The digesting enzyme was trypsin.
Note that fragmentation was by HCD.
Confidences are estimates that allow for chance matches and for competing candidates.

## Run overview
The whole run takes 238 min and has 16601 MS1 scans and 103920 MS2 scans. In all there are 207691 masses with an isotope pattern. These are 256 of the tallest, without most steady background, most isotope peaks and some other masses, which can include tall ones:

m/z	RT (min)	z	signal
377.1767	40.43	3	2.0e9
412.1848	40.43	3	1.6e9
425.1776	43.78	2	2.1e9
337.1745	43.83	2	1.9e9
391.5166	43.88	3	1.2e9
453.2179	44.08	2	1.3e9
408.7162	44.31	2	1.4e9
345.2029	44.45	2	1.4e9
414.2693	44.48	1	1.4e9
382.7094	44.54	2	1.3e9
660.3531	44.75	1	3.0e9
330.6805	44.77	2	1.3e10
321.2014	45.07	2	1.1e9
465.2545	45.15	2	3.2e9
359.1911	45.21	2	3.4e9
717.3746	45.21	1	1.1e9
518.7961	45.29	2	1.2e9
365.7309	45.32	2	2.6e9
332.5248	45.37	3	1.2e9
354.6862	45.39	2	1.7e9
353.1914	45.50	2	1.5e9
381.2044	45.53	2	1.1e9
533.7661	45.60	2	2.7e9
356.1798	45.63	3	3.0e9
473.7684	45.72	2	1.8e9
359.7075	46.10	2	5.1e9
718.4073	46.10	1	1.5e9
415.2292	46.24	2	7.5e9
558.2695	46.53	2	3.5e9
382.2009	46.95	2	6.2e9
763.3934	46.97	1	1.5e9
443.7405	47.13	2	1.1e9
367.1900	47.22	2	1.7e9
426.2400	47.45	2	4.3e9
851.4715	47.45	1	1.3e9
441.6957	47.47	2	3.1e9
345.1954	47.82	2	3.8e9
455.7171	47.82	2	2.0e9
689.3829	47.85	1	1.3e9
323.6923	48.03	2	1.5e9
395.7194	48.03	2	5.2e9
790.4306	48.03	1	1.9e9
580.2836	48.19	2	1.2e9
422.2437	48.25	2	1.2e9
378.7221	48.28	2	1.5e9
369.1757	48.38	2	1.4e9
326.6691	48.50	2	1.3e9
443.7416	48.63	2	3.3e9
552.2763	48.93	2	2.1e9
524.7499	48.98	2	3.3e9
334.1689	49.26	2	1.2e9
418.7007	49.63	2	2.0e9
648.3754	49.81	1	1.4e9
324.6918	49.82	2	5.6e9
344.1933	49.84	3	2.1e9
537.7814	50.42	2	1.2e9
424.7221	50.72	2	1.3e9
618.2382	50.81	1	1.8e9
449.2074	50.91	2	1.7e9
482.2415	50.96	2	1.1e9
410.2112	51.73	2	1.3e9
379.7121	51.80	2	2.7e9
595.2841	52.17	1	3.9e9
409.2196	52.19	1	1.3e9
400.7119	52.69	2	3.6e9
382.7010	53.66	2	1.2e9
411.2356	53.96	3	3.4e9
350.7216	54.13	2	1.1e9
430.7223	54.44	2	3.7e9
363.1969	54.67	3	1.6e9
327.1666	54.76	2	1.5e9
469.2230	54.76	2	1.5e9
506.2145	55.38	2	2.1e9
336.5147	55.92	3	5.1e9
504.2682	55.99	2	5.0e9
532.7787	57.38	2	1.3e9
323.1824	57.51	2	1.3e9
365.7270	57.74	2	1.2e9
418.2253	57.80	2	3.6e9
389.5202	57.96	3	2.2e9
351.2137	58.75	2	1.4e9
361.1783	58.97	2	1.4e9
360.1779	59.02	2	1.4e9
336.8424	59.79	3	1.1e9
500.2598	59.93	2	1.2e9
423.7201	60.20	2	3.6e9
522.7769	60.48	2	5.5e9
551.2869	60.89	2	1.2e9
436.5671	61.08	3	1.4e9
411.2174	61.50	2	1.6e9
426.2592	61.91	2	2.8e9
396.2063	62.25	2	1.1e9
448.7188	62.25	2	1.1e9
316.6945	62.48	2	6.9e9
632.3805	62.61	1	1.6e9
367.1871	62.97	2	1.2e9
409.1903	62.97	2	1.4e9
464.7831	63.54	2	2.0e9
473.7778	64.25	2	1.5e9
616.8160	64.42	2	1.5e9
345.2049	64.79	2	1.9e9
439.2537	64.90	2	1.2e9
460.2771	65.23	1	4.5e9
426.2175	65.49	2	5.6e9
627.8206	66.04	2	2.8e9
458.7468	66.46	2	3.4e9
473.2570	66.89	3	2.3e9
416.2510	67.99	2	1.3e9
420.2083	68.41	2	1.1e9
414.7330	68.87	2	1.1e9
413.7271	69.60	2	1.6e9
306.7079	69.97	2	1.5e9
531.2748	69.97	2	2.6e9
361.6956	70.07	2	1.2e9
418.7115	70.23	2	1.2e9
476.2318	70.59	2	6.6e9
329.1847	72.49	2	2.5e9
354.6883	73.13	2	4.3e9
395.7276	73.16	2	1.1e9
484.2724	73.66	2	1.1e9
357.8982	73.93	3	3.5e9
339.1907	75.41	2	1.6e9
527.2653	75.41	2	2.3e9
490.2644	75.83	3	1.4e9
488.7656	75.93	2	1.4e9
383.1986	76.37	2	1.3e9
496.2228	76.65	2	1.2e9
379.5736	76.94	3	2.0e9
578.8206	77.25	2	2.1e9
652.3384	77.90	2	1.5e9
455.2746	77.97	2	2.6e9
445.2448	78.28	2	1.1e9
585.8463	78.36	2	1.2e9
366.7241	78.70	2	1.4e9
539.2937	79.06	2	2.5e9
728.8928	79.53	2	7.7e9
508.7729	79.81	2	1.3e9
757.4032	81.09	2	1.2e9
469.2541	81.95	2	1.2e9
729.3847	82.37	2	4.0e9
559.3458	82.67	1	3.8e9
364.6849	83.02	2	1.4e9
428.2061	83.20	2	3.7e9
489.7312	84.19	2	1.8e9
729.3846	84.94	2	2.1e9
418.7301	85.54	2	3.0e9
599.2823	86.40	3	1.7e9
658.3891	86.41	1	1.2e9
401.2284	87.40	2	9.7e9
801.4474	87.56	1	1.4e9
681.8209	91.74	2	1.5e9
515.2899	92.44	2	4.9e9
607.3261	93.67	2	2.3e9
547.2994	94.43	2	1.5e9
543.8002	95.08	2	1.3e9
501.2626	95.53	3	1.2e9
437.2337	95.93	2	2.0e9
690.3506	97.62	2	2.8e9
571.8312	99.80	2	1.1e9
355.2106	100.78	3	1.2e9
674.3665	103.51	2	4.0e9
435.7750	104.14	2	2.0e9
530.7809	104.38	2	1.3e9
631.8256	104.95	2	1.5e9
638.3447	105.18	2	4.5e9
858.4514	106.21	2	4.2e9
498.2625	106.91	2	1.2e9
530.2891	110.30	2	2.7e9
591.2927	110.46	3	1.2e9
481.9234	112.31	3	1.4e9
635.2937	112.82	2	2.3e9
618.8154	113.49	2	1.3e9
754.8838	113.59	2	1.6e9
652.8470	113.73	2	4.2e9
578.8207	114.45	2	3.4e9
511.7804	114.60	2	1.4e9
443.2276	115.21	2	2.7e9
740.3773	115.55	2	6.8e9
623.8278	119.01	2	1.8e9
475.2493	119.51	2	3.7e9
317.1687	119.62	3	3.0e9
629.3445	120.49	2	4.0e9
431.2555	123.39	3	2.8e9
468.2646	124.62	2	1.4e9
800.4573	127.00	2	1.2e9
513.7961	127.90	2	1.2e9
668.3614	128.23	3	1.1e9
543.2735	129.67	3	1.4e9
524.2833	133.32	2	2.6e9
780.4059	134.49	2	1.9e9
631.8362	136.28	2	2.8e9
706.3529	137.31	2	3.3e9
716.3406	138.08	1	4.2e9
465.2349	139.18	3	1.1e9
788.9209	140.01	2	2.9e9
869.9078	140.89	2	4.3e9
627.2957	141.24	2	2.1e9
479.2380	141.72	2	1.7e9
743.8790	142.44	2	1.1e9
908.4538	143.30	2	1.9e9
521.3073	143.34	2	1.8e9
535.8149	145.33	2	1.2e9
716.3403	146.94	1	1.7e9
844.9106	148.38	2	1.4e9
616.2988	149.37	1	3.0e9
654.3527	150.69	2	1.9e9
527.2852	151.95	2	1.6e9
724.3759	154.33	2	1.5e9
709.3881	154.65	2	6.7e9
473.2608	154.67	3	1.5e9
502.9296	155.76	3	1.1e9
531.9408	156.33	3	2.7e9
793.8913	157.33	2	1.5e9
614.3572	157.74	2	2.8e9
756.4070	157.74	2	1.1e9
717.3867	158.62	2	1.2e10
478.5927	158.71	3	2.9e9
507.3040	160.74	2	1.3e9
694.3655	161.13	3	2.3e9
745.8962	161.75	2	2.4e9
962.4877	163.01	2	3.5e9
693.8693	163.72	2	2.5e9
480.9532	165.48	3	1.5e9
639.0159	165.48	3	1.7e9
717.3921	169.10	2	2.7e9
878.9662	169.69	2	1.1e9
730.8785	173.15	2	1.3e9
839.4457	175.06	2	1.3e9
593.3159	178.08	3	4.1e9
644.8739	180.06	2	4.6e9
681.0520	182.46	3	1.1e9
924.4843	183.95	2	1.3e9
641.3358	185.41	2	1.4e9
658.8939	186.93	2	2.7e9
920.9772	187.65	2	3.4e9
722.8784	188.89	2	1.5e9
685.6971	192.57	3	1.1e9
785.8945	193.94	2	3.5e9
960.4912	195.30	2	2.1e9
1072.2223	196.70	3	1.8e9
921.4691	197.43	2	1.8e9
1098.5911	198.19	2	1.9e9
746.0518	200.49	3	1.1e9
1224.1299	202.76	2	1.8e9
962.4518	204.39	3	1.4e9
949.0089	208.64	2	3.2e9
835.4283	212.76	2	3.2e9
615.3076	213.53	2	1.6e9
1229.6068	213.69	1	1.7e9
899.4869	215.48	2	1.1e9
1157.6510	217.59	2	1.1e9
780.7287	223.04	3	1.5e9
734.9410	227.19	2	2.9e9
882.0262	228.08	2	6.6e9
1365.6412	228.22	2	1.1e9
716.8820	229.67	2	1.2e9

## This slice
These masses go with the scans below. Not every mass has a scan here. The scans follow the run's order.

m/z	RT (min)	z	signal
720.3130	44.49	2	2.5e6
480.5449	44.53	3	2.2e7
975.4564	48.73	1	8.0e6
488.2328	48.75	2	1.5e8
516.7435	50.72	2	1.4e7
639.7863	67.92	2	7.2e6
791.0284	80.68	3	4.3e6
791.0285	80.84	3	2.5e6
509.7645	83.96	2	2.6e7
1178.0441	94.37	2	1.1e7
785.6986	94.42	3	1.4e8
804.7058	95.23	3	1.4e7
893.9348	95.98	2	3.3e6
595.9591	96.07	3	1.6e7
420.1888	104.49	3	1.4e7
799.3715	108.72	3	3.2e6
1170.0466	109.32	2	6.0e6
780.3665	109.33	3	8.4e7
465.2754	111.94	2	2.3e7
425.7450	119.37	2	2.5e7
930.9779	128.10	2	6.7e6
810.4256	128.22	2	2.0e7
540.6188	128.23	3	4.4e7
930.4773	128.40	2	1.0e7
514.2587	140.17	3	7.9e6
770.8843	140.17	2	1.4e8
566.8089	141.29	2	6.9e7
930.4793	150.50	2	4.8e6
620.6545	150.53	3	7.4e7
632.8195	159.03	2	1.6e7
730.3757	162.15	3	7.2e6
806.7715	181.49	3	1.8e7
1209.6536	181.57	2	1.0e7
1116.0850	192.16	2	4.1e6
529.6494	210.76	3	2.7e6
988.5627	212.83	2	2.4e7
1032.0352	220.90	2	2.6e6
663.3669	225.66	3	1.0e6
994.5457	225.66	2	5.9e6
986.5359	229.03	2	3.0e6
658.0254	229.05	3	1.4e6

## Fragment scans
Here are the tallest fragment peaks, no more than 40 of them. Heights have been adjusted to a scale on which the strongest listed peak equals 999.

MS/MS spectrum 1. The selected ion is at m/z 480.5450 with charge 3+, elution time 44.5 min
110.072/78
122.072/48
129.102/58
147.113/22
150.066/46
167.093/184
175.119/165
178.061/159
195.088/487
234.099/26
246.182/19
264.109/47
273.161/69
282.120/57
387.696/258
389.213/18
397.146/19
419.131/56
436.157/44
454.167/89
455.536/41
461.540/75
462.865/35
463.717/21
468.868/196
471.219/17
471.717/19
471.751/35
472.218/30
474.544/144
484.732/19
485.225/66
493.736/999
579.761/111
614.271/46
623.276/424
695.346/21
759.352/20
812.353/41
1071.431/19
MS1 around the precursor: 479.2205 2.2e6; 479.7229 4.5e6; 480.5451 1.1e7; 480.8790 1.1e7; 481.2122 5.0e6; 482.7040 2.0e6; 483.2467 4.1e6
Candidate: GHSGDPDNDRVDR - highly likely, 90%
Assignments: [(110.072, "imm. H"), (167.093, "a2"), (175.119, "y1"), (195.088, "b2"), (264.109, "b3-H2O"), (273.161, "y4^2+"), (282.120, "b3"), (387.696, "y6^2+"), (389.213, "y3"), (397.146, "internal HSGD"), (436.157, "b5-H2O"), (454.167, "b5"), (461.540, "y12^3+"), (474.544, "p-H2O^3+"), (484.732, "y8-H2O^2+"), (485.225, "y8-NH3^2+"), (493.736, "y8^2+"), (579.761, "y10^2+"), (614.271, "y11-H2O^2+"), (623.276, "y11^2+")]

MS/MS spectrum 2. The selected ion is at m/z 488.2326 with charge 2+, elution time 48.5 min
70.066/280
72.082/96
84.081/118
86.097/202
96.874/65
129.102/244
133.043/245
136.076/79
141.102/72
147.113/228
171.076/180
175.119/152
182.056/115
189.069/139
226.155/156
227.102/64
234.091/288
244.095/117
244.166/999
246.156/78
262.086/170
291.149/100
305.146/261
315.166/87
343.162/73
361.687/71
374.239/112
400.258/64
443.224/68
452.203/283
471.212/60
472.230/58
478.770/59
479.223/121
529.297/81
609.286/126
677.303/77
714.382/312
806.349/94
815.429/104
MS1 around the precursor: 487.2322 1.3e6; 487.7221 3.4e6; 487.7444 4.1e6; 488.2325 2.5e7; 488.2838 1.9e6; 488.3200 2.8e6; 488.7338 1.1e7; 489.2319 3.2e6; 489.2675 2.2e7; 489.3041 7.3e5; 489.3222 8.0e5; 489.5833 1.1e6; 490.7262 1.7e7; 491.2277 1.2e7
Candidate: C[Carbamidomethyl]TGQEGVPK - almost certain, 99%
Assignments: [(70.066, "imm. P"), (72.082, "imm. V"), (84.081, "imm. K-NH3"), (129.102, "y1-H2O"), (133.043, "a1"), (147.113, "y1"), (226.155, "y2-H2O"), (234.091, "a2"), (244.166, "y2"), (262.086, "b2"), (400.258, "y4"), (479.223, "p-H2O^2+"), (529.297, "y5"), (714.382, "y7"), (815.429, "y8")]

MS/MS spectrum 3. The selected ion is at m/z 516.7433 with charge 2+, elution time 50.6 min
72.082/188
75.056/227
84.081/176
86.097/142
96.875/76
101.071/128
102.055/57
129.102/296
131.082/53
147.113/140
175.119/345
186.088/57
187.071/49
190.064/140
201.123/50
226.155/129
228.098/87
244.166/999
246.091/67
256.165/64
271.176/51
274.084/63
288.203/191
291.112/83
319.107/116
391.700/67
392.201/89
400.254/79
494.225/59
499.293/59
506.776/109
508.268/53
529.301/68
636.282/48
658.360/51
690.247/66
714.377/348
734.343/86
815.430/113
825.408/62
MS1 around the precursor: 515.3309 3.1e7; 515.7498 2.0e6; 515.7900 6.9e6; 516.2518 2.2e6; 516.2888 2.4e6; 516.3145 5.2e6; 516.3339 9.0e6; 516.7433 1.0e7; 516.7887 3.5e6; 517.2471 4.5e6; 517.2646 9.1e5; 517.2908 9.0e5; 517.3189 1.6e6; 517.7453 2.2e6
Compared with scan 2, the neutral mass is about 57.02 Da heavier. Recurring here: scan 2's y1, y2, y4, y5, y7 and y8. Moved by the same mass: scan 2's b2 to 319.107.
Candidate: [Carbamidomethyl]-C[Carbamidomethyl]TGQEGVPK - highly likely, 90%
Assignments: [(72.082, "imm. V"), (84.081, "imm. K-NH3"), (101.071, "imm. Q"), (102.055, "imm. E"), (129.102, "y1-H2O"), (147.113, "y1"), (186.088, "internal GQ"), (187.071, "internal EG"), (190.064, "a1"), (226.155, "y2-H2O"), (244.166, "y2"), (291.112, "a2"), (319.107, "b2"), (400.254, "y4"), (529.301, "y5"), (690.247, "b6"), (714.377, "y7"), (815.430, "y8")]

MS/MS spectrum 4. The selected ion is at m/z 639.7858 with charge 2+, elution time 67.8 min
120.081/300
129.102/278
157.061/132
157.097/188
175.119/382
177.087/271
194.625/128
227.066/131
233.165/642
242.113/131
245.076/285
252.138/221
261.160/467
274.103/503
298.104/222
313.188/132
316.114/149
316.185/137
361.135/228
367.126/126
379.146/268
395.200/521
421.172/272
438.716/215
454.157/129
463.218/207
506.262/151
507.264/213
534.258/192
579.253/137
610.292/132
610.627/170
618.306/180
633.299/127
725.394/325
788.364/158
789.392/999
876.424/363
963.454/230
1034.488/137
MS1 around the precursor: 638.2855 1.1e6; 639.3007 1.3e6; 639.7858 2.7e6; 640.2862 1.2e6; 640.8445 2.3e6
Candidate: EDASSPLM[Oxidation]EQR - almost certain, 99%
Assignments: [(175.119, "y1"), (227.066, "b2-H2O"), (245.076, "b2"), (274.103, "internal DAS"), (298.104, "b3-H2O"), (316.114, "b3"), (361.135, "internal DASS"), (395.200, "y6^2+"), (438.716, "y7^2+"), (579.253, "y4"), (725.394, "y6-CH4SO"), (789.392, "y6"), (876.424, "y7"), (963.454, "y8"), (1034.488, "y9")]

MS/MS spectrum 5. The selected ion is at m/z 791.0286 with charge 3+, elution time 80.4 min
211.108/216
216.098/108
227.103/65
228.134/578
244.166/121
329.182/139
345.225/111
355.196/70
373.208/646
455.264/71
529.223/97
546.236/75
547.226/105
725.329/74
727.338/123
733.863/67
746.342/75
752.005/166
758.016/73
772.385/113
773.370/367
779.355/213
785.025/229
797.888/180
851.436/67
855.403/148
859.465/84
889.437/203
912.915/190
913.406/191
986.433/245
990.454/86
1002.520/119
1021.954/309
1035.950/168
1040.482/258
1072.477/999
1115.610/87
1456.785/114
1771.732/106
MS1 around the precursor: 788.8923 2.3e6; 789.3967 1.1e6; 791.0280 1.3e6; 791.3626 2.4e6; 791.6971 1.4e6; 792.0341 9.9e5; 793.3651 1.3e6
Candidate: unassigned

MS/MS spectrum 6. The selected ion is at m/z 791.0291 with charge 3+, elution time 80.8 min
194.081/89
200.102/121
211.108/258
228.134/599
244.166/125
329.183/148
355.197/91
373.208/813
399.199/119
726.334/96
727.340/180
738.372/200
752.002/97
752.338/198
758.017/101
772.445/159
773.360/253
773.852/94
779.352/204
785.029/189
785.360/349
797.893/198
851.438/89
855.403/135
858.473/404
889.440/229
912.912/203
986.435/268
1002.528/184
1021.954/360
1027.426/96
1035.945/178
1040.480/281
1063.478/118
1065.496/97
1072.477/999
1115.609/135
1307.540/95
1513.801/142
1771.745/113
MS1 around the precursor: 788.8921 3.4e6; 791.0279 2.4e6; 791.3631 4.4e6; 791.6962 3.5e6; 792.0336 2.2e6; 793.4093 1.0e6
Candidate: no confident match

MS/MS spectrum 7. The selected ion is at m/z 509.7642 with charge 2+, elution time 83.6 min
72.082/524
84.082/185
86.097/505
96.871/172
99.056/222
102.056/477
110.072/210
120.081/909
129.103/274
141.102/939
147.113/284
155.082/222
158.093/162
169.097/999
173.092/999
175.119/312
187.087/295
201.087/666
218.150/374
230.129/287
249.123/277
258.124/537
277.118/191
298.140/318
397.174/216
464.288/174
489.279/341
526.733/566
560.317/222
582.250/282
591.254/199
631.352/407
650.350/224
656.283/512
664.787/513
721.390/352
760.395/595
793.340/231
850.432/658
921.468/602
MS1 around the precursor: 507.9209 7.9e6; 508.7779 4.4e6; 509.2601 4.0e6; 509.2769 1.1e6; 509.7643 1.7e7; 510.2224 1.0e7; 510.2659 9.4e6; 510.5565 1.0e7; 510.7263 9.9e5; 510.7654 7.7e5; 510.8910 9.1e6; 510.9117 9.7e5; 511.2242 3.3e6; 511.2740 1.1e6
Candidate: PAEAADFVAK - almost certain, 99%
Assignments: [(72.082, "imm. V"), (84.082, "imm. K-NH3"), (102.056, "imm. E"), (120.081, "imm. F"), (129.103, "y1-H2O"), (141.102, "a2"), (147.113, "y1"), (169.097, "b2"), (218.150, "y2"), (298.140, "b3"), (464.288, "y4"), (650.350, "y6"), (721.390, "y7"), (850.432, "y8"), (921.468, "y9")]

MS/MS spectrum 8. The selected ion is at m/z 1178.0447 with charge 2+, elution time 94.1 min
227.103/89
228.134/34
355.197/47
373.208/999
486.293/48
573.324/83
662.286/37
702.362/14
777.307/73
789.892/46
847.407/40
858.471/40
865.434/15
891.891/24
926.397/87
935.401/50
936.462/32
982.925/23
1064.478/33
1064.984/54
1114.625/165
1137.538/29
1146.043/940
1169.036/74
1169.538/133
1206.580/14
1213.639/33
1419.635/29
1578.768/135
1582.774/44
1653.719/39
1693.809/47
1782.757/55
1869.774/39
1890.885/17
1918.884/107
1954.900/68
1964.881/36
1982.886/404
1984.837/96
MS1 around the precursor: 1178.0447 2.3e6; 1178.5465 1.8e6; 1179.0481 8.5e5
Candidate: VQTAM[Oxidation]DDGATRQEAYESIPEK - highly likely, 90%
Assignments: [(227.103, "internal PE"), (228.134, "b2"), (355.197, "y3-H2O"), (373.208, "y3"), (486.293, "y4"), (573.324, "y5"), (662.286, "b6"), (702.362, "y6"), (777.307, "b7"), (789.892, "y14^2+"), (847.407, "y15^2+"), (865.434, "y7"), (891.891, "b16^2+"), (926.397, "b17-H2O^2+"), (935.401, "b17^2+"), (936.462, "y8"), (982.925, "b18-H2O^2+"), (1064.478, "y19^2+"), (1064.984, "y19^2+ isotope"), (1146.043, "p-CH4SO^2+"), (1169.036, "p-H2O^2+"), (1169.538, "p-NH3^2+"), (1419.635, "b13"), (1578.768, "y14"), (1653.719, "b15"), (1693.809, "y15"), (1782.757, "b16"), (1869.774, "b17"), (1918.884, "b18-CH4SO"), (1964.881, "b18-H2O"), (1982.886, "b18")]

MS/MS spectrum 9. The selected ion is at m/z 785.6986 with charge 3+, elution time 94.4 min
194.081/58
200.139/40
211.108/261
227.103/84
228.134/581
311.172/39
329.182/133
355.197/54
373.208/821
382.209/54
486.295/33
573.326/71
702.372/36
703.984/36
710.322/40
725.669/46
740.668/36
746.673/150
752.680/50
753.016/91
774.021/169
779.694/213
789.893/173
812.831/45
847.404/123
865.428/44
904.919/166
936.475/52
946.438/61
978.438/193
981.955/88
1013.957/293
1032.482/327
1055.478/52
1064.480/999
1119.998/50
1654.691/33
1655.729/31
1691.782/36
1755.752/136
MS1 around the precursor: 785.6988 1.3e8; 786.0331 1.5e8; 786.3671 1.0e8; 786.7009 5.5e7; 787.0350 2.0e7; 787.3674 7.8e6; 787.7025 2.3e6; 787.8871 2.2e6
Same neutral mass as scan 8, at another charge and at about the same time. Shared peaks include scan 8's y4, y5, y6, y7, y8, y14^2+, y15^2+ and y19^2+.
Candidate: VQTAM[Oxidation]DDGATRQEAYESIPEK - almost certain, 99%
Assignments: [(200.139, "a2"), (211.108, "b2-NH3"), (227.103, "internal PE"), (228.134, "b2"), (311.172, "b3-H2O"), (329.182, "b3"), (355.197, "y3-H2O"), (373.208, "y3"), (382.209, "b4-H2O"), (486.295, "y4"), (573.326, "y5"), (702.372, "y6"), (752.680, "y20^3+"), (753.016, "y20^3+ isotope"), (779.694, "p-H2O^3+"), (789.893, "y14^2+"), (847.404, "y15^2+"), (865.428, "y7"), (904.919, "y16^2+"), (936.475, "y8"), (946.438, "y17-CH4SO^2+"), (978.438, "y17^2+"), (981.955, "y18-CH4SO^2+"), (1013.957, "y18^2+"), (1032.482, "y19-CH4SO^2+"), (1055.478, "y19-H2O^2+"), (1064.480, "y19^2+"), (1119.998, "y20-NH3^2+")]

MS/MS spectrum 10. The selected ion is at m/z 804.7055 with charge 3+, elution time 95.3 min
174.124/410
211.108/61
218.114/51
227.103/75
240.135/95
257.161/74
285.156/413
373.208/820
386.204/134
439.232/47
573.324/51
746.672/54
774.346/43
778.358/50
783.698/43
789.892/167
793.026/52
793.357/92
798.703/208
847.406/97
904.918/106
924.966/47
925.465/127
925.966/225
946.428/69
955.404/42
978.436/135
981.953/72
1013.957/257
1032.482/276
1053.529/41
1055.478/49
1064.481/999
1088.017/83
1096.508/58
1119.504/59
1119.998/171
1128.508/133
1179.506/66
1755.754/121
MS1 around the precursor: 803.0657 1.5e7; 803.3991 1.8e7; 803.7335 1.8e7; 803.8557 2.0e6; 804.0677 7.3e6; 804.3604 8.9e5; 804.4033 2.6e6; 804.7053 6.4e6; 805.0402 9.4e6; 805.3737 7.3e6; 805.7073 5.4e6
Compared with scan 8, this peptide measures about 57.02 Da heavier. Recurring here: scan 8's y3, y5, y14^2+, y15^2+ and y19^2+. Moved by the same mass: that scan's b2 to 285.156.
Candidate: [Carbamidomethyl]-VQTAM[Oxidation]DDGATRQEAYESIPEK - more likely than not, 75% / anything else - less likely, 25%
Assignments: [(227.103, "internal PE"), (257.161, "a2"), (285.156, "b2"), (373.208, "y3"), (386.204, "b3"), (439.232, "b4-H2O"), (573.324, "y5"), (774.346, "b14^2+"), (789.892, "y14^2+"), (798.703, "p-H2O^3+"), (847.406, "y15^2+"), (904.918, "y16^2+"), (955.404, "b17-NH3^2+"), (978.436, "y17^2+"), (981.953, "y18-CH4SO^2+"), (1013.957, "y18^2+"), (1032.482, "y19-CH4SO^2+"), (1055.478, "y19-H2O^2+"), (1064.481, "y19^2+"), (1096.508, "y20-CH4SO^2+"), (1119.504, "y20-H2O^2+"), (1119.998, "y20-NH3^2+"), (1128.508, "y20^2+")]

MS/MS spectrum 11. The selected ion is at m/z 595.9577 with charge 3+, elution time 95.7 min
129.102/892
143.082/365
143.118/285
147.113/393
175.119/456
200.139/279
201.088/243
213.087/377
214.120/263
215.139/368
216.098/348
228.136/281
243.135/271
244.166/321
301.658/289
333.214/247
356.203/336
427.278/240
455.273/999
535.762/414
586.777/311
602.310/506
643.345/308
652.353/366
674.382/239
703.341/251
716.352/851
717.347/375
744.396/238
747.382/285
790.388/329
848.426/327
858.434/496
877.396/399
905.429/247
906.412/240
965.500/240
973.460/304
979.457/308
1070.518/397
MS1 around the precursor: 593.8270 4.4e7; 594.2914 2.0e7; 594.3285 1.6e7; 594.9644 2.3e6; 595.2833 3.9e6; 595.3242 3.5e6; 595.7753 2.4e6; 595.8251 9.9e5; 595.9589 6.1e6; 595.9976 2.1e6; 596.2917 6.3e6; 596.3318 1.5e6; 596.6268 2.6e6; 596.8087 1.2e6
Candidate: RQAVM[Oxidation]NPDNTFYSVK - almost certain, 99%
Assignments: [(129.102, "y1-H2O"), (147.113, "y1"), (213.087, "internal PD"), (216.098, "internal NT"), (301.658, "b5^2+"), (333.214, "y3"), (356.203, "b3"), (427.278, "a4"), (455.273, "b4"), (535.762, "y9^2+"), (602.310, "b5"), (643.345, "y5"), (652.353, "b6-CH4SO"), (716.352, "b6"), (744.396, "y6"), (858.434, "y7"), (973.460, "y8"), (1070.518, "y9")]

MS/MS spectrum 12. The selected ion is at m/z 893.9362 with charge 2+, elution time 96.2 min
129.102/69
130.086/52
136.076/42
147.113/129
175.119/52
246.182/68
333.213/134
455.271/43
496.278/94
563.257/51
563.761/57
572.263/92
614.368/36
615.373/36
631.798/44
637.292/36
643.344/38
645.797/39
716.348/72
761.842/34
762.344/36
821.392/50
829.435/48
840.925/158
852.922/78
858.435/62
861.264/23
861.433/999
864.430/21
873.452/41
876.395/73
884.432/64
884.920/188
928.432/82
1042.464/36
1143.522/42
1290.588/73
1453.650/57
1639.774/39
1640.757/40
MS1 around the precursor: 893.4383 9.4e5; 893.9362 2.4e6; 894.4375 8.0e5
Candidate: RQAVM[Oxidation]NPDNTFYSVK with an M+1 precursor - almost certain, 99%
Assignments: [(129.102, "y1-H2O"), (130.086, "y1-NH3"), (136.076, "imm. Y"), (147.113, "y1"), (246.182, "y2"), (333.213, "y3"), (455.271, "b4"), (496.278, "y4"), (563.257, "b10-H2O^2+"), (563.761, "b10-H2O^2+ isotope"), (572.263, "b10^2+"), (637.292, "b11-NH3^2+"), (643.344, "y5"), (645.797, "b11^2+"), (716.348, "b6"), (761.842, "b13-H2O^2+"), (762.344, "b13-H2O^2+ isotope"), (858.435, "y7"), (861.433, "p-CH4SO^2+"), (864.430, "b8-CH4SO"), (884.432, "p-H2O^2+"), (884.920, "p-NH3^2+"), (928.432, "b8"), (1042.464, "b9"), (1143.522, "b10"), (1290.588, "b11"), (1453.650, "b12")]

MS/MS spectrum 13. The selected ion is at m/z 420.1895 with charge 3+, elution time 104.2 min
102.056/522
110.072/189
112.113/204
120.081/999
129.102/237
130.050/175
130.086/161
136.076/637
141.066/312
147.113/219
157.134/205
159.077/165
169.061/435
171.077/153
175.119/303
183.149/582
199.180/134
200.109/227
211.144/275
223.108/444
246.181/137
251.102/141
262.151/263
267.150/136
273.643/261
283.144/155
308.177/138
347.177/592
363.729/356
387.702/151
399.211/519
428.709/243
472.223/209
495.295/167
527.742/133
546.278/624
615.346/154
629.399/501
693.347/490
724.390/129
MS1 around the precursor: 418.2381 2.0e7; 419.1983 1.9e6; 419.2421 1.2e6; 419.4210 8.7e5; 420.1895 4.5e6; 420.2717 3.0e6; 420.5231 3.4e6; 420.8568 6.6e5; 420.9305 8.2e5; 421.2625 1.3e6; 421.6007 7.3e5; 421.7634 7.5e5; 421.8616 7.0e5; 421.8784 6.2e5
Candidate: EGESYFFHSR - almost certain, 99%
Assignments: [(102.056, "a1"), (110.072, "imm. H"), (120.081, "imm. F"), (136.076, "imm. Y"), (159.077, "a2"), (169.061, "b2-H2O"), (175.119, "y1"), (200.109, "y3^2+"), (223.108, "internal SY-CO"), (251.102, "internal SY"), (262.151, "y2"), (273.643, "y4^2+"), (347.177, "y5^2+"), (399.211, "y3"), (428.709, "y6^2+"), (472.223, "y7^2+"), (527.742, "y8-H2O^2+"), (546.278, "y4"), (693.347, "y5")]

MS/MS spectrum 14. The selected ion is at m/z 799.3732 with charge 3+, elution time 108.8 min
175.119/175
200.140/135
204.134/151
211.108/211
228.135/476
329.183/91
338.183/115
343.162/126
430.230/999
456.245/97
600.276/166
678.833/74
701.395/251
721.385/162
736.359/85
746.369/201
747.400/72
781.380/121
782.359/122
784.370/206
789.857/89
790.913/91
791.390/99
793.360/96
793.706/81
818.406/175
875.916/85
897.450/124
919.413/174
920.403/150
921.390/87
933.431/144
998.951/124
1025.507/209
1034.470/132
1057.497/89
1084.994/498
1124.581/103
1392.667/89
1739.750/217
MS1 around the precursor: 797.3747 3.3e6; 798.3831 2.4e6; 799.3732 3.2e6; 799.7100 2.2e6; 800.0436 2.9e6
Candidate: VQTAMDDGATRQEAYESIPEK[Carbamidomethyl] - less likely, 35% / anything else - more likely than not, 65%
Assignments: [(200.140, "a2"), (204.134, "y1"), (211.108, "b2-NH3"), (228.135, "b2"), (329.183, "b3"), (430.230, "y3"), (781.380, "y13-NH3^2+"), (793.706, "p-NH3^3+"), (818.406, "y14^2+"), (875.916, "y15^2+"), (933.431, "y16^2+"), (998.951, "y17^2+"), (1034.470, "y18^2+"), (1084.994, "y19^2+")]

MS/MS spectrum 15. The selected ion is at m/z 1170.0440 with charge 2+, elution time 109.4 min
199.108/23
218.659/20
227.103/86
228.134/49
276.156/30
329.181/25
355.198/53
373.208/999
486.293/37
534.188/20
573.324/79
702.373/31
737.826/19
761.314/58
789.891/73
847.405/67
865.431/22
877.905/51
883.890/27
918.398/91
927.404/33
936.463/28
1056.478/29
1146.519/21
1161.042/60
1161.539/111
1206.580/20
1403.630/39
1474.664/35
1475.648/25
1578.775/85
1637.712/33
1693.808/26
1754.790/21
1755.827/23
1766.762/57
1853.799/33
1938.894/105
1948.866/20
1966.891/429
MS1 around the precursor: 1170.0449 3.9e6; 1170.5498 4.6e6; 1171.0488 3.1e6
Relative to scan 9, this peptide measures about 16.00 Da lighter. Shared peaks include scan 9's y3, y4, y5, y6, y7, y8, y14^2+ and y15^2+. Shifted by that mass, divided by the ion's charge: that scan's y19^2+ to 1056.478.
Candidate: VQTAMDDGATRQEAYESIPEK - almost certain, 99%
Assignments: [(199.108, "internal PE-CO"), (227.103, "internal PE"), (228.134, "b2"), (276.156, "y2"), (329.181, "b3"), (355.198, "y3-H2O"), (373.208, "y3"), (486.293, "y4"), (573.324, "y5"), (702.373, "y6"), (737.826, "b14^2+"), (761.314, "b7"), (789.891, "y14^2+"), (847.405, "y15^2+"), (865.431, "y7"), (883.890, "b16^2+"), (918.398, "b17-H2O^2+"), (927.404, "b17^2+"), (936.463, "y8"), (1056.478, "y19^2+"), (1146.519, "b11"), (1161.042, "p-H2O^2+"), (1161.539, "p-NH3^2+"), (1403.630, "b13"), (1474.664, "b14"), (1578.775, "y14"), (1637.712, "b15"), (1693.808, "y15"), (1766.762, "b16"), (1853.799, "b17"), (1938.894, "a18"), (1948.866, "b18-H2O"), (1966.891, "b18")]

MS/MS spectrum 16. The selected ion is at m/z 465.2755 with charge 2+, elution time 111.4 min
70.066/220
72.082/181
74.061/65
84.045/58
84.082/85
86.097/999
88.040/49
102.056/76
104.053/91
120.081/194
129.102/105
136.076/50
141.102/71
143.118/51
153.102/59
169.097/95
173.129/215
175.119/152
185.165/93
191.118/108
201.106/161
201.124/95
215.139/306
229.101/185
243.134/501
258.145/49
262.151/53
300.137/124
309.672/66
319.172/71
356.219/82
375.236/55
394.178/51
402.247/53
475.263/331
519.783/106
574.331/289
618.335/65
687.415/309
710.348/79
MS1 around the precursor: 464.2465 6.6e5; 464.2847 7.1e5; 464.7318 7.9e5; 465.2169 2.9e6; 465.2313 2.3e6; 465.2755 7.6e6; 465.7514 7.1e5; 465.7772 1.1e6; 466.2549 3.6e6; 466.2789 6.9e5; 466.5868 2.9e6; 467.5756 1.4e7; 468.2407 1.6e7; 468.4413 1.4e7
Candidate: LEIVGVGSR - almost certain, 99%
Assignments: [(72.082, "imm. V"), (84.045, "imm. E-H2O"), (86.097, "imm. L/I"), (102.056, "imm. E"), (175.119, "y1"), (215.139, "a2"), (243.134, "b2"), (262.151, "y2"), (319.172, "y3"), (356.219, "b3"), (475.263, "y5"), (574.331, "y6"), (687.415, "y7")]

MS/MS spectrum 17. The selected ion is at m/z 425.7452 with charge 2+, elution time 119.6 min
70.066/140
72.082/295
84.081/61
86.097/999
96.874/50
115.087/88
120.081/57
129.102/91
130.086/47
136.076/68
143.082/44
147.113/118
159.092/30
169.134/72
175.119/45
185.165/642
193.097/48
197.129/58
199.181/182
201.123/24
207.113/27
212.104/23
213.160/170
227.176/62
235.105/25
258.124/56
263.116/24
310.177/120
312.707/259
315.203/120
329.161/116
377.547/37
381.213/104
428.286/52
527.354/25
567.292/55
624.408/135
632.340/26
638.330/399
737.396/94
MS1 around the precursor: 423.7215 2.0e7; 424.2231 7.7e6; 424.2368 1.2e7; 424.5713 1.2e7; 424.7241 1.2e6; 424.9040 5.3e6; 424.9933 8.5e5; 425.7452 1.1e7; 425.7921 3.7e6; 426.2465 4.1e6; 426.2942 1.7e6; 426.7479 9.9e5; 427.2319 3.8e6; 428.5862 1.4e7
Candidate: LVAWAYK - almost certain, 99%
Assignments: [(72.082, "imm. V"), (84.081, "imm. K-NH3"), (86.097, "imm. L/I"), (129.102, "y1-H2O"), (130.086, "y1-NH3"), (136.076, "imm. Y"), (147.113, "y1"), (159.092, "imm. W"), (185.165, "a2"), (213.160, "b2"), (258.124, "internal AW"), (310.177, "y2"), (329.161, "internal AWA"), (381.213, "y3"), (567.292, "y4"), (638.330, "y5"), (737.396, "y6")]

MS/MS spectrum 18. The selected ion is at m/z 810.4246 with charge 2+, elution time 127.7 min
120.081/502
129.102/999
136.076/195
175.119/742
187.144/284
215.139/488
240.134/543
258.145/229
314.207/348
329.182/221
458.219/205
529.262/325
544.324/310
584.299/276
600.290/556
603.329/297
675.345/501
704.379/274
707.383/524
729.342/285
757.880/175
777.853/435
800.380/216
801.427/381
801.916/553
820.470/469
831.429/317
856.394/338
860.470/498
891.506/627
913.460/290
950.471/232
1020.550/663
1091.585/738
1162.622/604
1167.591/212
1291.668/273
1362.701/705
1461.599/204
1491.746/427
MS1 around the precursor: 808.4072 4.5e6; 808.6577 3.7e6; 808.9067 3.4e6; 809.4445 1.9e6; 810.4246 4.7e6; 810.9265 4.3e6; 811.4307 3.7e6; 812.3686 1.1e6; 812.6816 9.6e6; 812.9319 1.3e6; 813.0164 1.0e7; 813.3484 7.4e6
Candidate: KEAEAAEALYQQIR - almost certain, 99%
Assignments: [(136.076, "imm. Y"), (175.119, "y1"), (240.134, "b2-H2O"), (258.145, "b2"), (329.182, "b3"), (529.262, "b5"), (544.324, "y4"), (707.383, "y5"), (729.342, "b7"), (800.380, "b8"), (801.916, "p-NH3^2+"), (820.470, "y6"), (891.506, "y7"), (913.460, "b9"), (1020.550, "y8"), (1091.585, "y9"), (1162.622, "y10"), (1291.668, "y11"), (1362.701, "y12"), (1491.746, "y13")]

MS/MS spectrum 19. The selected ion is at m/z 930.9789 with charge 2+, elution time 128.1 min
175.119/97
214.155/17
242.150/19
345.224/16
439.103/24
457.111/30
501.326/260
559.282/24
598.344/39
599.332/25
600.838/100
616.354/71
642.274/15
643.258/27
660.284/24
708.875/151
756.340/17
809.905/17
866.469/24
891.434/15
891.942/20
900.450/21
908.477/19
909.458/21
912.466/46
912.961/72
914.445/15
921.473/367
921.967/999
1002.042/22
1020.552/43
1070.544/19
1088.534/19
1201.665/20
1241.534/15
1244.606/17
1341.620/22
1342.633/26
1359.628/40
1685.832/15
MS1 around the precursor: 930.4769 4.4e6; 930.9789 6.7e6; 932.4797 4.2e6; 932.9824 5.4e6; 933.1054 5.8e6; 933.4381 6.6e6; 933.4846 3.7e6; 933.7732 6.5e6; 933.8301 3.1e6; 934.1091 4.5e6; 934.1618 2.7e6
Candidate: QLSDTDITEQIN[Deamidated]GLRR with an M+1 precursor - more likely than not, 75% / anything else - less likely, 25%
Assignments: [(175.119, "y1"), (214.155, "a2"), (242.150, "b2"), (501.326, "y4"), (599.332, "y5-NH3"), (600.838, "y10^2+"), (616.354, "y5"), (642.274, "b6-H2O"), (643.258, "b6-NH3"), (660.284, "b6"), (708.875, "y12^2+"), (756.340, "b7-NH3"), (809.905, "y14^2+"), (921.473, "p-H2O^2+"), (921.967, "p-NH3^2+"), (1244.606, "b11"), (1341.620, "b12-H2O"), (1342.633, "b12-H2O isotope"), (1359.628, "b12"), (1685.832, "b15")]

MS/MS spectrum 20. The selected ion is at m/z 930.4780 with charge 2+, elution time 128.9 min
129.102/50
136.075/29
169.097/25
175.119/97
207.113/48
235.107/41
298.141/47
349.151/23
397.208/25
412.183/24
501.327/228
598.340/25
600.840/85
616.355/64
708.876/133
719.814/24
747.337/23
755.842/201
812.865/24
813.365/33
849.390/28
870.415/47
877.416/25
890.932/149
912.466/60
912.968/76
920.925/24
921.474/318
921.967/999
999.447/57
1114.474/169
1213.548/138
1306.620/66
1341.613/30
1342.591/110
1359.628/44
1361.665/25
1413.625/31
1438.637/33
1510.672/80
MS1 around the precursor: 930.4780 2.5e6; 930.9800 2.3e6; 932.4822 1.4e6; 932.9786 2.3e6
Candidate: QLSDTDITEQIN[Deamidated]GLRR - more likely than not, 80% / anything else - less likely, 20%
Assignments: [(175.119, "y1"), (501.327, "y4"), (600.840, "y10^2+"), (616.355, "y5"), (708.876, "y12^2+"), (921.474, "p-H2O^2+"), (921.967, "p-NH3^2+"), (1341.613, "b12-H2O"), (1359.628, "b12")]

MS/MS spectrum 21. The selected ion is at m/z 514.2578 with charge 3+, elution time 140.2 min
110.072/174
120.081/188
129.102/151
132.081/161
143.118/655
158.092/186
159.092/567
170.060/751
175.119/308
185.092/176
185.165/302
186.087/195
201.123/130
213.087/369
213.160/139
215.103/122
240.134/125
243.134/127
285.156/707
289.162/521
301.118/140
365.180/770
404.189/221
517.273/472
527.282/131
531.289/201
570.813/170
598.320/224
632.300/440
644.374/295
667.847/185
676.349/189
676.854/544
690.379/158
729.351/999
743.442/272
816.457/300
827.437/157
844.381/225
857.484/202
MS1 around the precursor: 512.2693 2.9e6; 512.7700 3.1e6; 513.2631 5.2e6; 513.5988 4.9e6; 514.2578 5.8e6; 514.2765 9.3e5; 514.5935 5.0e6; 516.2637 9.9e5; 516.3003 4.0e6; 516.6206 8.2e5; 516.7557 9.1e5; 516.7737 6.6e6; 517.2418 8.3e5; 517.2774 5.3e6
Candidate: NAVIEAVDPDLDNR - almost certain, 99%
Assignments: [(158.092, "a2"), (175.119, "y1"), (185.092, "internal DP-CO"), (185.165, "internal VI-CO"), (186.087, "b2"), (213.087, "internal DP"), (213.160, "internal VI"), (215.103, "internal VD"), (243.134, "internal IE"), (285.156, "b3"), (289.162, "y2"), (365.180, "y6^2+"), (404.189, "y3"), (517.273, "y4"), (527.282, "b5"), (598.320, "b6"), (632.300, "y5"), (729.351, "y6"), (844.381, "y7")]

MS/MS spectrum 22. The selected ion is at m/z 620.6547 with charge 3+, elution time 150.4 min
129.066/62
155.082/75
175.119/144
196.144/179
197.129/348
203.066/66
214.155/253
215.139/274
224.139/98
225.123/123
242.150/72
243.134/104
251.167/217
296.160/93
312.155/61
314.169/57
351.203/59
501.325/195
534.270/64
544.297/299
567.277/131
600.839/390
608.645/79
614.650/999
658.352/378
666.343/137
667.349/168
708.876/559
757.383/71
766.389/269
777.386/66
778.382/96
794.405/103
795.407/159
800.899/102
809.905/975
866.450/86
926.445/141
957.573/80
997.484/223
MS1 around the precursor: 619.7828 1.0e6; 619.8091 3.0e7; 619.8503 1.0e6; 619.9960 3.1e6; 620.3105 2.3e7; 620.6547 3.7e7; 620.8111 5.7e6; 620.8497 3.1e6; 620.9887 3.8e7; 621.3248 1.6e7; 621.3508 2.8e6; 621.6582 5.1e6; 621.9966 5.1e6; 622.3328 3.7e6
Candidate: QLSDTDITEQIN[Deamidated]GLRR - almost certain, 98%
Assignments: [(175.119, "y1"), (197.129, "internal IT-H2O"), (203.066, "internal SD"), (214.155, "a2"), (215.139, "internal IT"), (224.139, "b2-H2O"), (225.123, "b2-NH3"), (242.150, "b2"), (251.167, "y4^2+"), (312.155, "b3-NH3"), (501.325, "y4"), (544.297, "y9^2+"), (600.839, "y10^2+"), (614.650, "p-H2O^3+"), (658.352, "y11^2+"), (708.876, "y12^2+"), (757.383, "y13-H2O^2+"), (766.389, "y13^2+"), (800.899, "y14-H2O^2+"), (809.905, "y14^2+"), (866.450, "y15^2+")]

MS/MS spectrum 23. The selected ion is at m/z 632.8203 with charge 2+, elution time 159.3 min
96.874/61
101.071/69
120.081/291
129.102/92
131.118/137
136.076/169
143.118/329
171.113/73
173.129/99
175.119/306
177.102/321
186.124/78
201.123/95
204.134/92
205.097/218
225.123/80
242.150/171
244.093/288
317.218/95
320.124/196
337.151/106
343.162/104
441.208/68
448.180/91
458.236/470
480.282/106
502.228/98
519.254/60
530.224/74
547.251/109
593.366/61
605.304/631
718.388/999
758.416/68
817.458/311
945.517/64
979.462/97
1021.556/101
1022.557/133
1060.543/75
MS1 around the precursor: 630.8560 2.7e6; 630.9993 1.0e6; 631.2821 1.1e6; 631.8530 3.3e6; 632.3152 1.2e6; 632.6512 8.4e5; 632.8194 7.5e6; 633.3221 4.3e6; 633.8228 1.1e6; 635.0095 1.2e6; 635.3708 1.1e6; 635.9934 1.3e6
Candidate: GFDQVIFPADR - almost certain, 99%
Assignments: [(101.071, "imm. Q"), (120.081, "imm. F"), (175.119, "y1"), (177.102, "a2"), (205.097, "b2"), (244.093, "internal DQ"), (320.124, "b3"), (343.162, "internal DQV"), (441.208, "y4-NH3"), (448.180, "b4"), (458.236, "y4"), (519.254, "a5"), (530.224, "b5-NH3"), (547.251, "b5"), (605.304, "y5"), (718.388, "y6"), (817.458, "y7"), (945.517, "y8"), (1060.543, "y9")]

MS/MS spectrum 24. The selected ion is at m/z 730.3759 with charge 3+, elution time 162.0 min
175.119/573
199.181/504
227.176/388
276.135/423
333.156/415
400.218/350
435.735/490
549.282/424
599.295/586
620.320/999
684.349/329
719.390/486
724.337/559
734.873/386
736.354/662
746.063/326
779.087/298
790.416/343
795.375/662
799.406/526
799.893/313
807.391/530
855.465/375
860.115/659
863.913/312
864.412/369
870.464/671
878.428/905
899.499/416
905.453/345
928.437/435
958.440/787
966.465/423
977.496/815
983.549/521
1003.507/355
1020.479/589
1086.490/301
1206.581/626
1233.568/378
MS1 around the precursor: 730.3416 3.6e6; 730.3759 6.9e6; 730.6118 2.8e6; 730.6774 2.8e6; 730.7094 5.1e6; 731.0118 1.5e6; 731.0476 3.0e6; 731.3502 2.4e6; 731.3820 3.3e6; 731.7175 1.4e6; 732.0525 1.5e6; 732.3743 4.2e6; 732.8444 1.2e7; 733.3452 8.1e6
Candidate: RVVMGQQAISVDDAVATLC[Carbamidomethyl]R - almost certain, 99%
Assignments: [(175.119, "y1"), (400.218, "b7^2+"), (435.735, "b8^2+"), (549.282, "y4"), (620.320, "y5"), (719.390, "y6"), (870.464, "b8"), (905.453, "y8"), (983.549, "b9"), (1020.479, "y9"), (1206.581, "y11")]
Probable co-eluting peptide: FGQEEETYNIVAAHGYFGR, charge 3, m/z 730.01; its peaks: b3 333.156, y5 599.295, y6 736.354, y7 807.391, y8 878.428, y9 977.496

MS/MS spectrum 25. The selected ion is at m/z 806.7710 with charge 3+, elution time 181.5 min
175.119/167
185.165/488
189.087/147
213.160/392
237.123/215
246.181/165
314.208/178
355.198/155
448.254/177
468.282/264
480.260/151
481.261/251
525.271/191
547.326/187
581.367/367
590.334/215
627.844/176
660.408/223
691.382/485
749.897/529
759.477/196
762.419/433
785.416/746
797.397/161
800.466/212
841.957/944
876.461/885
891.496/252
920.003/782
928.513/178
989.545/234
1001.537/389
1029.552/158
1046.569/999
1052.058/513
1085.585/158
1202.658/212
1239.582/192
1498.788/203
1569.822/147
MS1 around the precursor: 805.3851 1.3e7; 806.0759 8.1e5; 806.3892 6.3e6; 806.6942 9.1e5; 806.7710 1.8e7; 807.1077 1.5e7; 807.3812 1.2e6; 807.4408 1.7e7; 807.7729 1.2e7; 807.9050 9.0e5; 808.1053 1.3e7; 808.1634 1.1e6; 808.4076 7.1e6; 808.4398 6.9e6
Candidate: STPGTVLITGTTSGVGLNATC[Carbamidomethyl]ALVK - highly likely, 90%
Assignments: [(189.087, "b2"), (246.181, "y2"), (314.208, "internal TVL"), (355.198, "internal PGTV"), (468.282, "internal PGTVL"), (525.271, "b6-H2O"), (581.367, "internal PGTVLI"), (590.334, "y5"), (691.382, "y6"), (762.419, "y7"), (876.461, "y8"), (989.545, "y9"), (1046.569, "y10"), (1202.658, "y12")]

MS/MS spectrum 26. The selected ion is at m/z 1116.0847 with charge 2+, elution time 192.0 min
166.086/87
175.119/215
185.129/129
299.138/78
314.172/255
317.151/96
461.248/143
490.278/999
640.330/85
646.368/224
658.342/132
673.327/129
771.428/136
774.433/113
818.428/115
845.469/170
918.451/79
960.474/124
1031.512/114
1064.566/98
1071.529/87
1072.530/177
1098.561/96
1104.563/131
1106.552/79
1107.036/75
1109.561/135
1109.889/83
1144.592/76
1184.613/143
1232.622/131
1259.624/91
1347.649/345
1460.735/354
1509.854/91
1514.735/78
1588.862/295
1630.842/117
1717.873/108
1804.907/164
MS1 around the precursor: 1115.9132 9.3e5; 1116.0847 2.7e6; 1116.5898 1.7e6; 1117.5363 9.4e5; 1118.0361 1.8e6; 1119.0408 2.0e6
Candidate: LAEISSGIIDQC[Carbamidomethyl]VAQGVPFAR - almost certain, 99%
Assignments: [(175.119, "y1"), (185.129, "b2"), (314.172, "b3"), (490.278, "y4"), (640.330, "b7-H2O"), (646.368, "y6"), (658.342, "b7"), (771.428, "b8"), (774.433, "y7"), (845.469, "y8"), (1104.563, "y10"), (1232.622, "y11"), (1347.649, "y12"), (1460.735, "y13"), (1630.842, "y15"), (1717.873, "y16"), (1804.907, "y17")]

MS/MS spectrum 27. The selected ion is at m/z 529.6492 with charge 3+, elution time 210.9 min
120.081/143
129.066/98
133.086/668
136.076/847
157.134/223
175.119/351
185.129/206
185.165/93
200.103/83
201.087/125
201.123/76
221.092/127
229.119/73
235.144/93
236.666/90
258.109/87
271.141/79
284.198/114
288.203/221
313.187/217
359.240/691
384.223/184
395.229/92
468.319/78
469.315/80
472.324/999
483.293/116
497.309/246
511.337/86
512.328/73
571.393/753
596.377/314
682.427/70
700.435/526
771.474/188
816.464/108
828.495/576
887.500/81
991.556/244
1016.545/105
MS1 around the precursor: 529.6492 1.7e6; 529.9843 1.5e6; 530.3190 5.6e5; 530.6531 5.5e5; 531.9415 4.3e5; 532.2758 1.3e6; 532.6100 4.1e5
Candidate: LAQALVYGAEVLAIR - almost certain, 99%
Assignments: [(129.066, "internal GA"), (136.076, "imm. Y"), (157.134, "a2"), (175.119, "y1"), (185.129, "b2"), (200.103, "internal AQ"), (201.087, "internal AE"), (201.123, "internal EV-CO"), (221.092, "internal YG"), (229.119, "internal EV"), (236.666, "y4^2+"), (258.109, "internal GAE"), (271.141, "internal AQA"), (284.198, "internal ALV"), (288.203, "y2"), (313.187, "b3"), (359.240, "y3"), (384.223, "b4"), (469.315, "a5"), (472.324, "y4"), (497.309, "b5"), (571.393, "y5"), (596.377, "b6"), (682.427, "y6-H2O"), (700.435, "y6"), (771.474, "y7"), (816.464, "b8"), (828.495, "y8"), (887.500, "b9"), (991.556, "y9"), (1016.545, "b10")]

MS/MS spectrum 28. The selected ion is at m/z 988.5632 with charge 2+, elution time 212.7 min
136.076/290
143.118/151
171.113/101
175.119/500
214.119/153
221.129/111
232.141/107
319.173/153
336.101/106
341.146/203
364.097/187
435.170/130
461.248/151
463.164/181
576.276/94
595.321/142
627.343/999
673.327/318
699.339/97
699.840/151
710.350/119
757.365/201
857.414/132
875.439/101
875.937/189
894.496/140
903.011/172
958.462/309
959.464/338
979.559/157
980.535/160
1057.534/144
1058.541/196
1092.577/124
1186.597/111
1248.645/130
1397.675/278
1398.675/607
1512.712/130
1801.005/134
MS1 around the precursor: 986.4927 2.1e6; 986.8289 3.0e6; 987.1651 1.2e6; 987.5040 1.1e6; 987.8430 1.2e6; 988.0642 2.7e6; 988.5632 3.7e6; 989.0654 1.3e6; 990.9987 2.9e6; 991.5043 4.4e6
Candidate: AVPLLLDLLNRPC[Carbamidomethyl]PVER with an M+1 precursor - more likely than not, 75% / anything else - less likely, 25%
Assignments: [(143.118, "a2"), (171.113, "b2"), (175.119, "y1"), (627.343, "y10^2+"), (757.365, "y6"), (894.496, "y15-NH3^2+"), (903.011, "y15^2+"), (1801.005, "b16")]

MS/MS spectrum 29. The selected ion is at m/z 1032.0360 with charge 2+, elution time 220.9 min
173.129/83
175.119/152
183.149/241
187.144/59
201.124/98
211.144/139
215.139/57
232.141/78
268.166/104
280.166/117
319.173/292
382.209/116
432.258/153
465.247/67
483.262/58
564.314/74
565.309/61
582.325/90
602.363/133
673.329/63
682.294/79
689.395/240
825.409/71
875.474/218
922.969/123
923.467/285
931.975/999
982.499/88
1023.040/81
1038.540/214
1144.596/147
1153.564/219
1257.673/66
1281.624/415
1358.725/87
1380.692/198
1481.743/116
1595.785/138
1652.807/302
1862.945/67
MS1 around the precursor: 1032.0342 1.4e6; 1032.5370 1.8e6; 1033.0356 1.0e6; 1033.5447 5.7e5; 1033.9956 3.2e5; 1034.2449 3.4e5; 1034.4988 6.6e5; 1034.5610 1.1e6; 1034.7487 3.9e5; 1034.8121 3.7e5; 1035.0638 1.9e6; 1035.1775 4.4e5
Candidate: VTPIGNTVQDYWSGLISGR - almost certain, 99%
Assignments: [(173.129, "a2"), (175.119, "y1"), (183.149, "internal PI-CO"), (201.124, "b2"), (211.144, "internal PI"), (232.141, "y2"), (268.166, "internal PIG"), (280.166, "b3-H2O"), (319.173, "y3"), (382.209, "internal PIGN"), (432.258, "y4"), (564.314, "b6-H2O"), (582.325, "b6"), (602.363, "y6"), (689.395, "y7"), (875.474, "y8"), (922.969, "y17-H2O^2+"), (923.467, "y17-NH3^2+"), (931.975, "y17^2+"), (982.499, "y18^2+"), (1038.540, "y9"), (1153.564, "y10"), (1281.624, "y11"), (1380.692, "y12"), (1481.743, "y13"), (1595.785, "y14"), (1652.807, "y15"), (1862.945, "y17")]

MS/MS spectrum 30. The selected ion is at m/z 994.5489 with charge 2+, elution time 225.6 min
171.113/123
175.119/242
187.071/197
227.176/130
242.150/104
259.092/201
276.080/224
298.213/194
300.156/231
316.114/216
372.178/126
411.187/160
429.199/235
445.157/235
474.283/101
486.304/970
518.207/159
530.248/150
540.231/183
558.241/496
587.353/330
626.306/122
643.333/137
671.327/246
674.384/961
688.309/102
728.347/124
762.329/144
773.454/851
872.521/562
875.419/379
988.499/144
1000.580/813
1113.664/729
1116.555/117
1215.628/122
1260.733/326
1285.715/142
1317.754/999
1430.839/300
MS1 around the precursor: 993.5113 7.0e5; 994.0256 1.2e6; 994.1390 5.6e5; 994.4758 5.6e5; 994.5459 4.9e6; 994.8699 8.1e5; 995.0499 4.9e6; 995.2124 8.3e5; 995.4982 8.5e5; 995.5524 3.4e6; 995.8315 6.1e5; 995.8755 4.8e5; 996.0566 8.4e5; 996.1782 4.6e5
Candidate: IGEEELGFLQVVSTPLTR - highly likely, 90%
Assignments: [(171.113, "b2"), (175.119, "y1"), (187.071, "internal GE"), (242.150, "internal LQ"), (259.092, "internal EE"), (300.156, "b3"), (316.114, "internal GEE"), (372.178, "internal EEL"), (411.187, "b4-H2O"), (429.199, "b4"), (445.157, "internal GEEE"), (486.304, "y4"), (530.248, "a5"), (540.231, "b5-H2O"), (558.241, "b5"), (587.353, "y5"), (643.333, "a6"), (671.327, "b6"), (674.384, "y6"), (728.347, "b7"), (773.454, "y7"), (872.521, "y8"), (875.419, "b8"), (988.499, "b9"), (1000.580, "y9"), (1113.664, "y10"), (1116.555, "b10"), (1215.628, "b11"), (1260.733, "y11"), (1317.754, "y12"), (1430.839, "y13")]

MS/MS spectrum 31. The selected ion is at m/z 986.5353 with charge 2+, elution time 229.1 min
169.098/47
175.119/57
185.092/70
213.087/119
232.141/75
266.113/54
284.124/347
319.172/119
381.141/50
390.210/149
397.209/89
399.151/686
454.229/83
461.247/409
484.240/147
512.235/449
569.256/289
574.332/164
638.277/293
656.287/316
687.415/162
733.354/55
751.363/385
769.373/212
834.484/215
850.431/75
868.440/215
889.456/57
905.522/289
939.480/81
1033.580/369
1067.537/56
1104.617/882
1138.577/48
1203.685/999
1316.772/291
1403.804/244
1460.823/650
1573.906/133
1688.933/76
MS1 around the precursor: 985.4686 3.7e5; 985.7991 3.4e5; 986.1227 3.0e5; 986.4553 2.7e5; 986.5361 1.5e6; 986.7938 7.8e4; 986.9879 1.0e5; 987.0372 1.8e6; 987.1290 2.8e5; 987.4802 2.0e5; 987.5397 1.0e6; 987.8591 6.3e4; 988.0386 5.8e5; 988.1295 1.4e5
Candidate: DPADLGSIVAQAFLIAASGR - almost certain, 99%
Assignments: [(169.098, "internal PA"), (175.119, "y1"), (185.092, "a2"), (213.087, "b2"), (232.141, "y2"), (266.113, "b3-H2O"), (284.124, "b3"), (319.172, "y3"), (381.141, "b4-H2O"), (390.210, "y4"), (397.209, "internal PADL"), (399.151, "b4"), (454.229, "internal PADLG"), (461.247, "y5"), (484.240, "a5"), (512.235, "b5"), (569.256, "b6"), (574.332, "y6"), (638.277, "b7-H2O"), (656.287, "b7"), (687.415, "y7"), (751.363, "b8-H2O"), (769.373, "b8"), (834.484, "y8"), (850.431, "b9-H2O"), (868.440, "b9"), (905.522, "y9"), (939.480, "b10"), (1033.580, "y10"), (1067.537, "b11"), (1104.617, "y11"), (1138.577, "b12"), (1203.685, "y12"), (1316.772, "y13"), (1403.804, "y14"), (1460.823, "y15"), (1573.906, "y16"), (1688.933, "y17")]

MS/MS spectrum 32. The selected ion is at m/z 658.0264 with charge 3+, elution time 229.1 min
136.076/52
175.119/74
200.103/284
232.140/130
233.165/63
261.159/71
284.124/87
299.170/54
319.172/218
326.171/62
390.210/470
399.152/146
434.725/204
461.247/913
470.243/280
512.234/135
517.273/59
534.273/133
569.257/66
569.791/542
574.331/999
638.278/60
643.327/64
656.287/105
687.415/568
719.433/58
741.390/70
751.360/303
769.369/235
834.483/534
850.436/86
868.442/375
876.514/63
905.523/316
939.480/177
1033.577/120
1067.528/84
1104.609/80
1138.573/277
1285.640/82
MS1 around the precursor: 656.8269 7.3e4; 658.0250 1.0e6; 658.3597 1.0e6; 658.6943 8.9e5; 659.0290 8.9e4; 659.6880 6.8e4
Same neutral mass as scan 31, at another charge and at about the same time. Shared peaks include scan 31's y4, y5, y6, y7, y8, y9, y10 and y11.
Candidate: DPADLGSIVAQAFLIAASGR - highly likely, 85% / PDADLGSIVAQAFLIAASGR - less likely, 5%
Assignments (best match): [(175.119, "y1"), (200.103, "internal AQ"), (232.140, "y2"), (233.165, "internal FL-CO"), (261.159, "internal FL"), (284.124, "b3"), (299.170, "internal VAQ"), (319.172, "y3"), (390.210, "y4"), (399.152, "b4"), (461.247, "y5"), (512.234, "b5"), (569.257, "b6"), (574.331, "y6"), (638.278, "b7-H2O"), (656.287, "b7"), (687.415, "y7"), (751.360, "b8-H2O"), (769.369, "b8"), (834.483, "y8"), (850.436, "b9-H2O"), (868.442, "b9"), (905.523, "y9"), (939.480, "b10"), (1033.577, "y10"), (1067.528, "b11"), (1104.609, "y11"), (1138.573, "b12"), (1285.640, "b13")]

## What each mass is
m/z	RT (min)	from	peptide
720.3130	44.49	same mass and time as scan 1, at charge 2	GHSGDPDNDRVDR
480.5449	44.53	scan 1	GHSGDPDNDRVDR
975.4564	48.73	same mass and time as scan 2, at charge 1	C[Carbamidomethyl]TGQEGVPK
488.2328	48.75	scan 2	C[Carbamidomethyl]TGQEGVPK
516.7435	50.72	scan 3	[Carbamidomethyl]-C[Carbamidomethyl]TGQEGVPK
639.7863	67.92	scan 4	EDASSPLM[Oxidation]EQR
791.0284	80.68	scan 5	unknown
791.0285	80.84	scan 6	unknown
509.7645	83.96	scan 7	PAEAADFVAK
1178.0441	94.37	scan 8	VQTAM[Oxidation]DDGATRQEAYESIPEK
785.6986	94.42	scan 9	VQTAM[Oxidation]DDGATRQEAYESIPEK
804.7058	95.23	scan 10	[Carbamidomethyl]-VQTAM[Oxidation]DDGATRQEAYESIPEK (uncertain)
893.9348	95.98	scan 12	RQAVM[Oxidation]NPDNTFYSVK with an M+1 precursor
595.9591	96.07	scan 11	RQAVM[Oxidation]NPDNTFYSVK
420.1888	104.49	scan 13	EGESYFFHSR
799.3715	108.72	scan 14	VQTAMDDGATRQEAYESIPEK[Carbamidomethyl] (only a guess)
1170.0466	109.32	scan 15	VQTAMDDGATRQEAYESIPEK
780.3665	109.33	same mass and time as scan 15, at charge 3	VQTAMDDGATRQEAYESIPEK
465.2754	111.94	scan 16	LEIVGVGSR
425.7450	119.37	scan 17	LVAWAYK
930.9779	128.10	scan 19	QLSDTDITEQIN[Deamidated]GLRR with an M+1 precursor (uncertain)
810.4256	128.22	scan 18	KEAEAAEALYQQIR
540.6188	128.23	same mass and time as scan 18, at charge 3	KEAEAAEALYQQIR
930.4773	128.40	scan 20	QLSDTDITEQIN[Deamidated]GLRR (uncertain)
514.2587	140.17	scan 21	NAVIEAVDPDLDNR
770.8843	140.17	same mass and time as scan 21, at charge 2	NAVIEAVDPDLDNR
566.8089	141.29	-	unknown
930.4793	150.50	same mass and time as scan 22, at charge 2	QLSDTDITEQIN[Deamidated]GLRR
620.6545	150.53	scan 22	QLSDTDITEQIN[Deamidated]GLRR
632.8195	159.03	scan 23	GFDQVIFPADR
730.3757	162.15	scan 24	RVVMGQQAISVDDAVATLC[Carbamidomethyl]R
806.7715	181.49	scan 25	STPGTVLITGTTSGVGLNATC[Carbamidomethyl]ALVK
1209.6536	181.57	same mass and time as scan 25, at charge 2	STPGTVLITGTTSGVGLNATC[Carbamidomethyl]ALVK
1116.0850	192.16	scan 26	LAEISSGIIDQC[Carbamidomethyl]VAQGVPFAR
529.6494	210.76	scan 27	LAQALVYGAEVLAIR
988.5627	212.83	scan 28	AVPLLLDLLNRPC[Carbamidomethyl]PVER with an M+1 precursor (uncertain)
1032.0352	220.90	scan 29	VTPIGNTVQDYWSGLISGR
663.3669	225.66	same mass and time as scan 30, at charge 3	IGEEELGFLQVVSTPLTR
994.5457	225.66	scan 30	IGEEELGFLQVVSTPLTR
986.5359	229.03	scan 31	DPADLGSIVAQAFLIAASGR
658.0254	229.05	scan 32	DPADLGSIVAQAFLIAASGR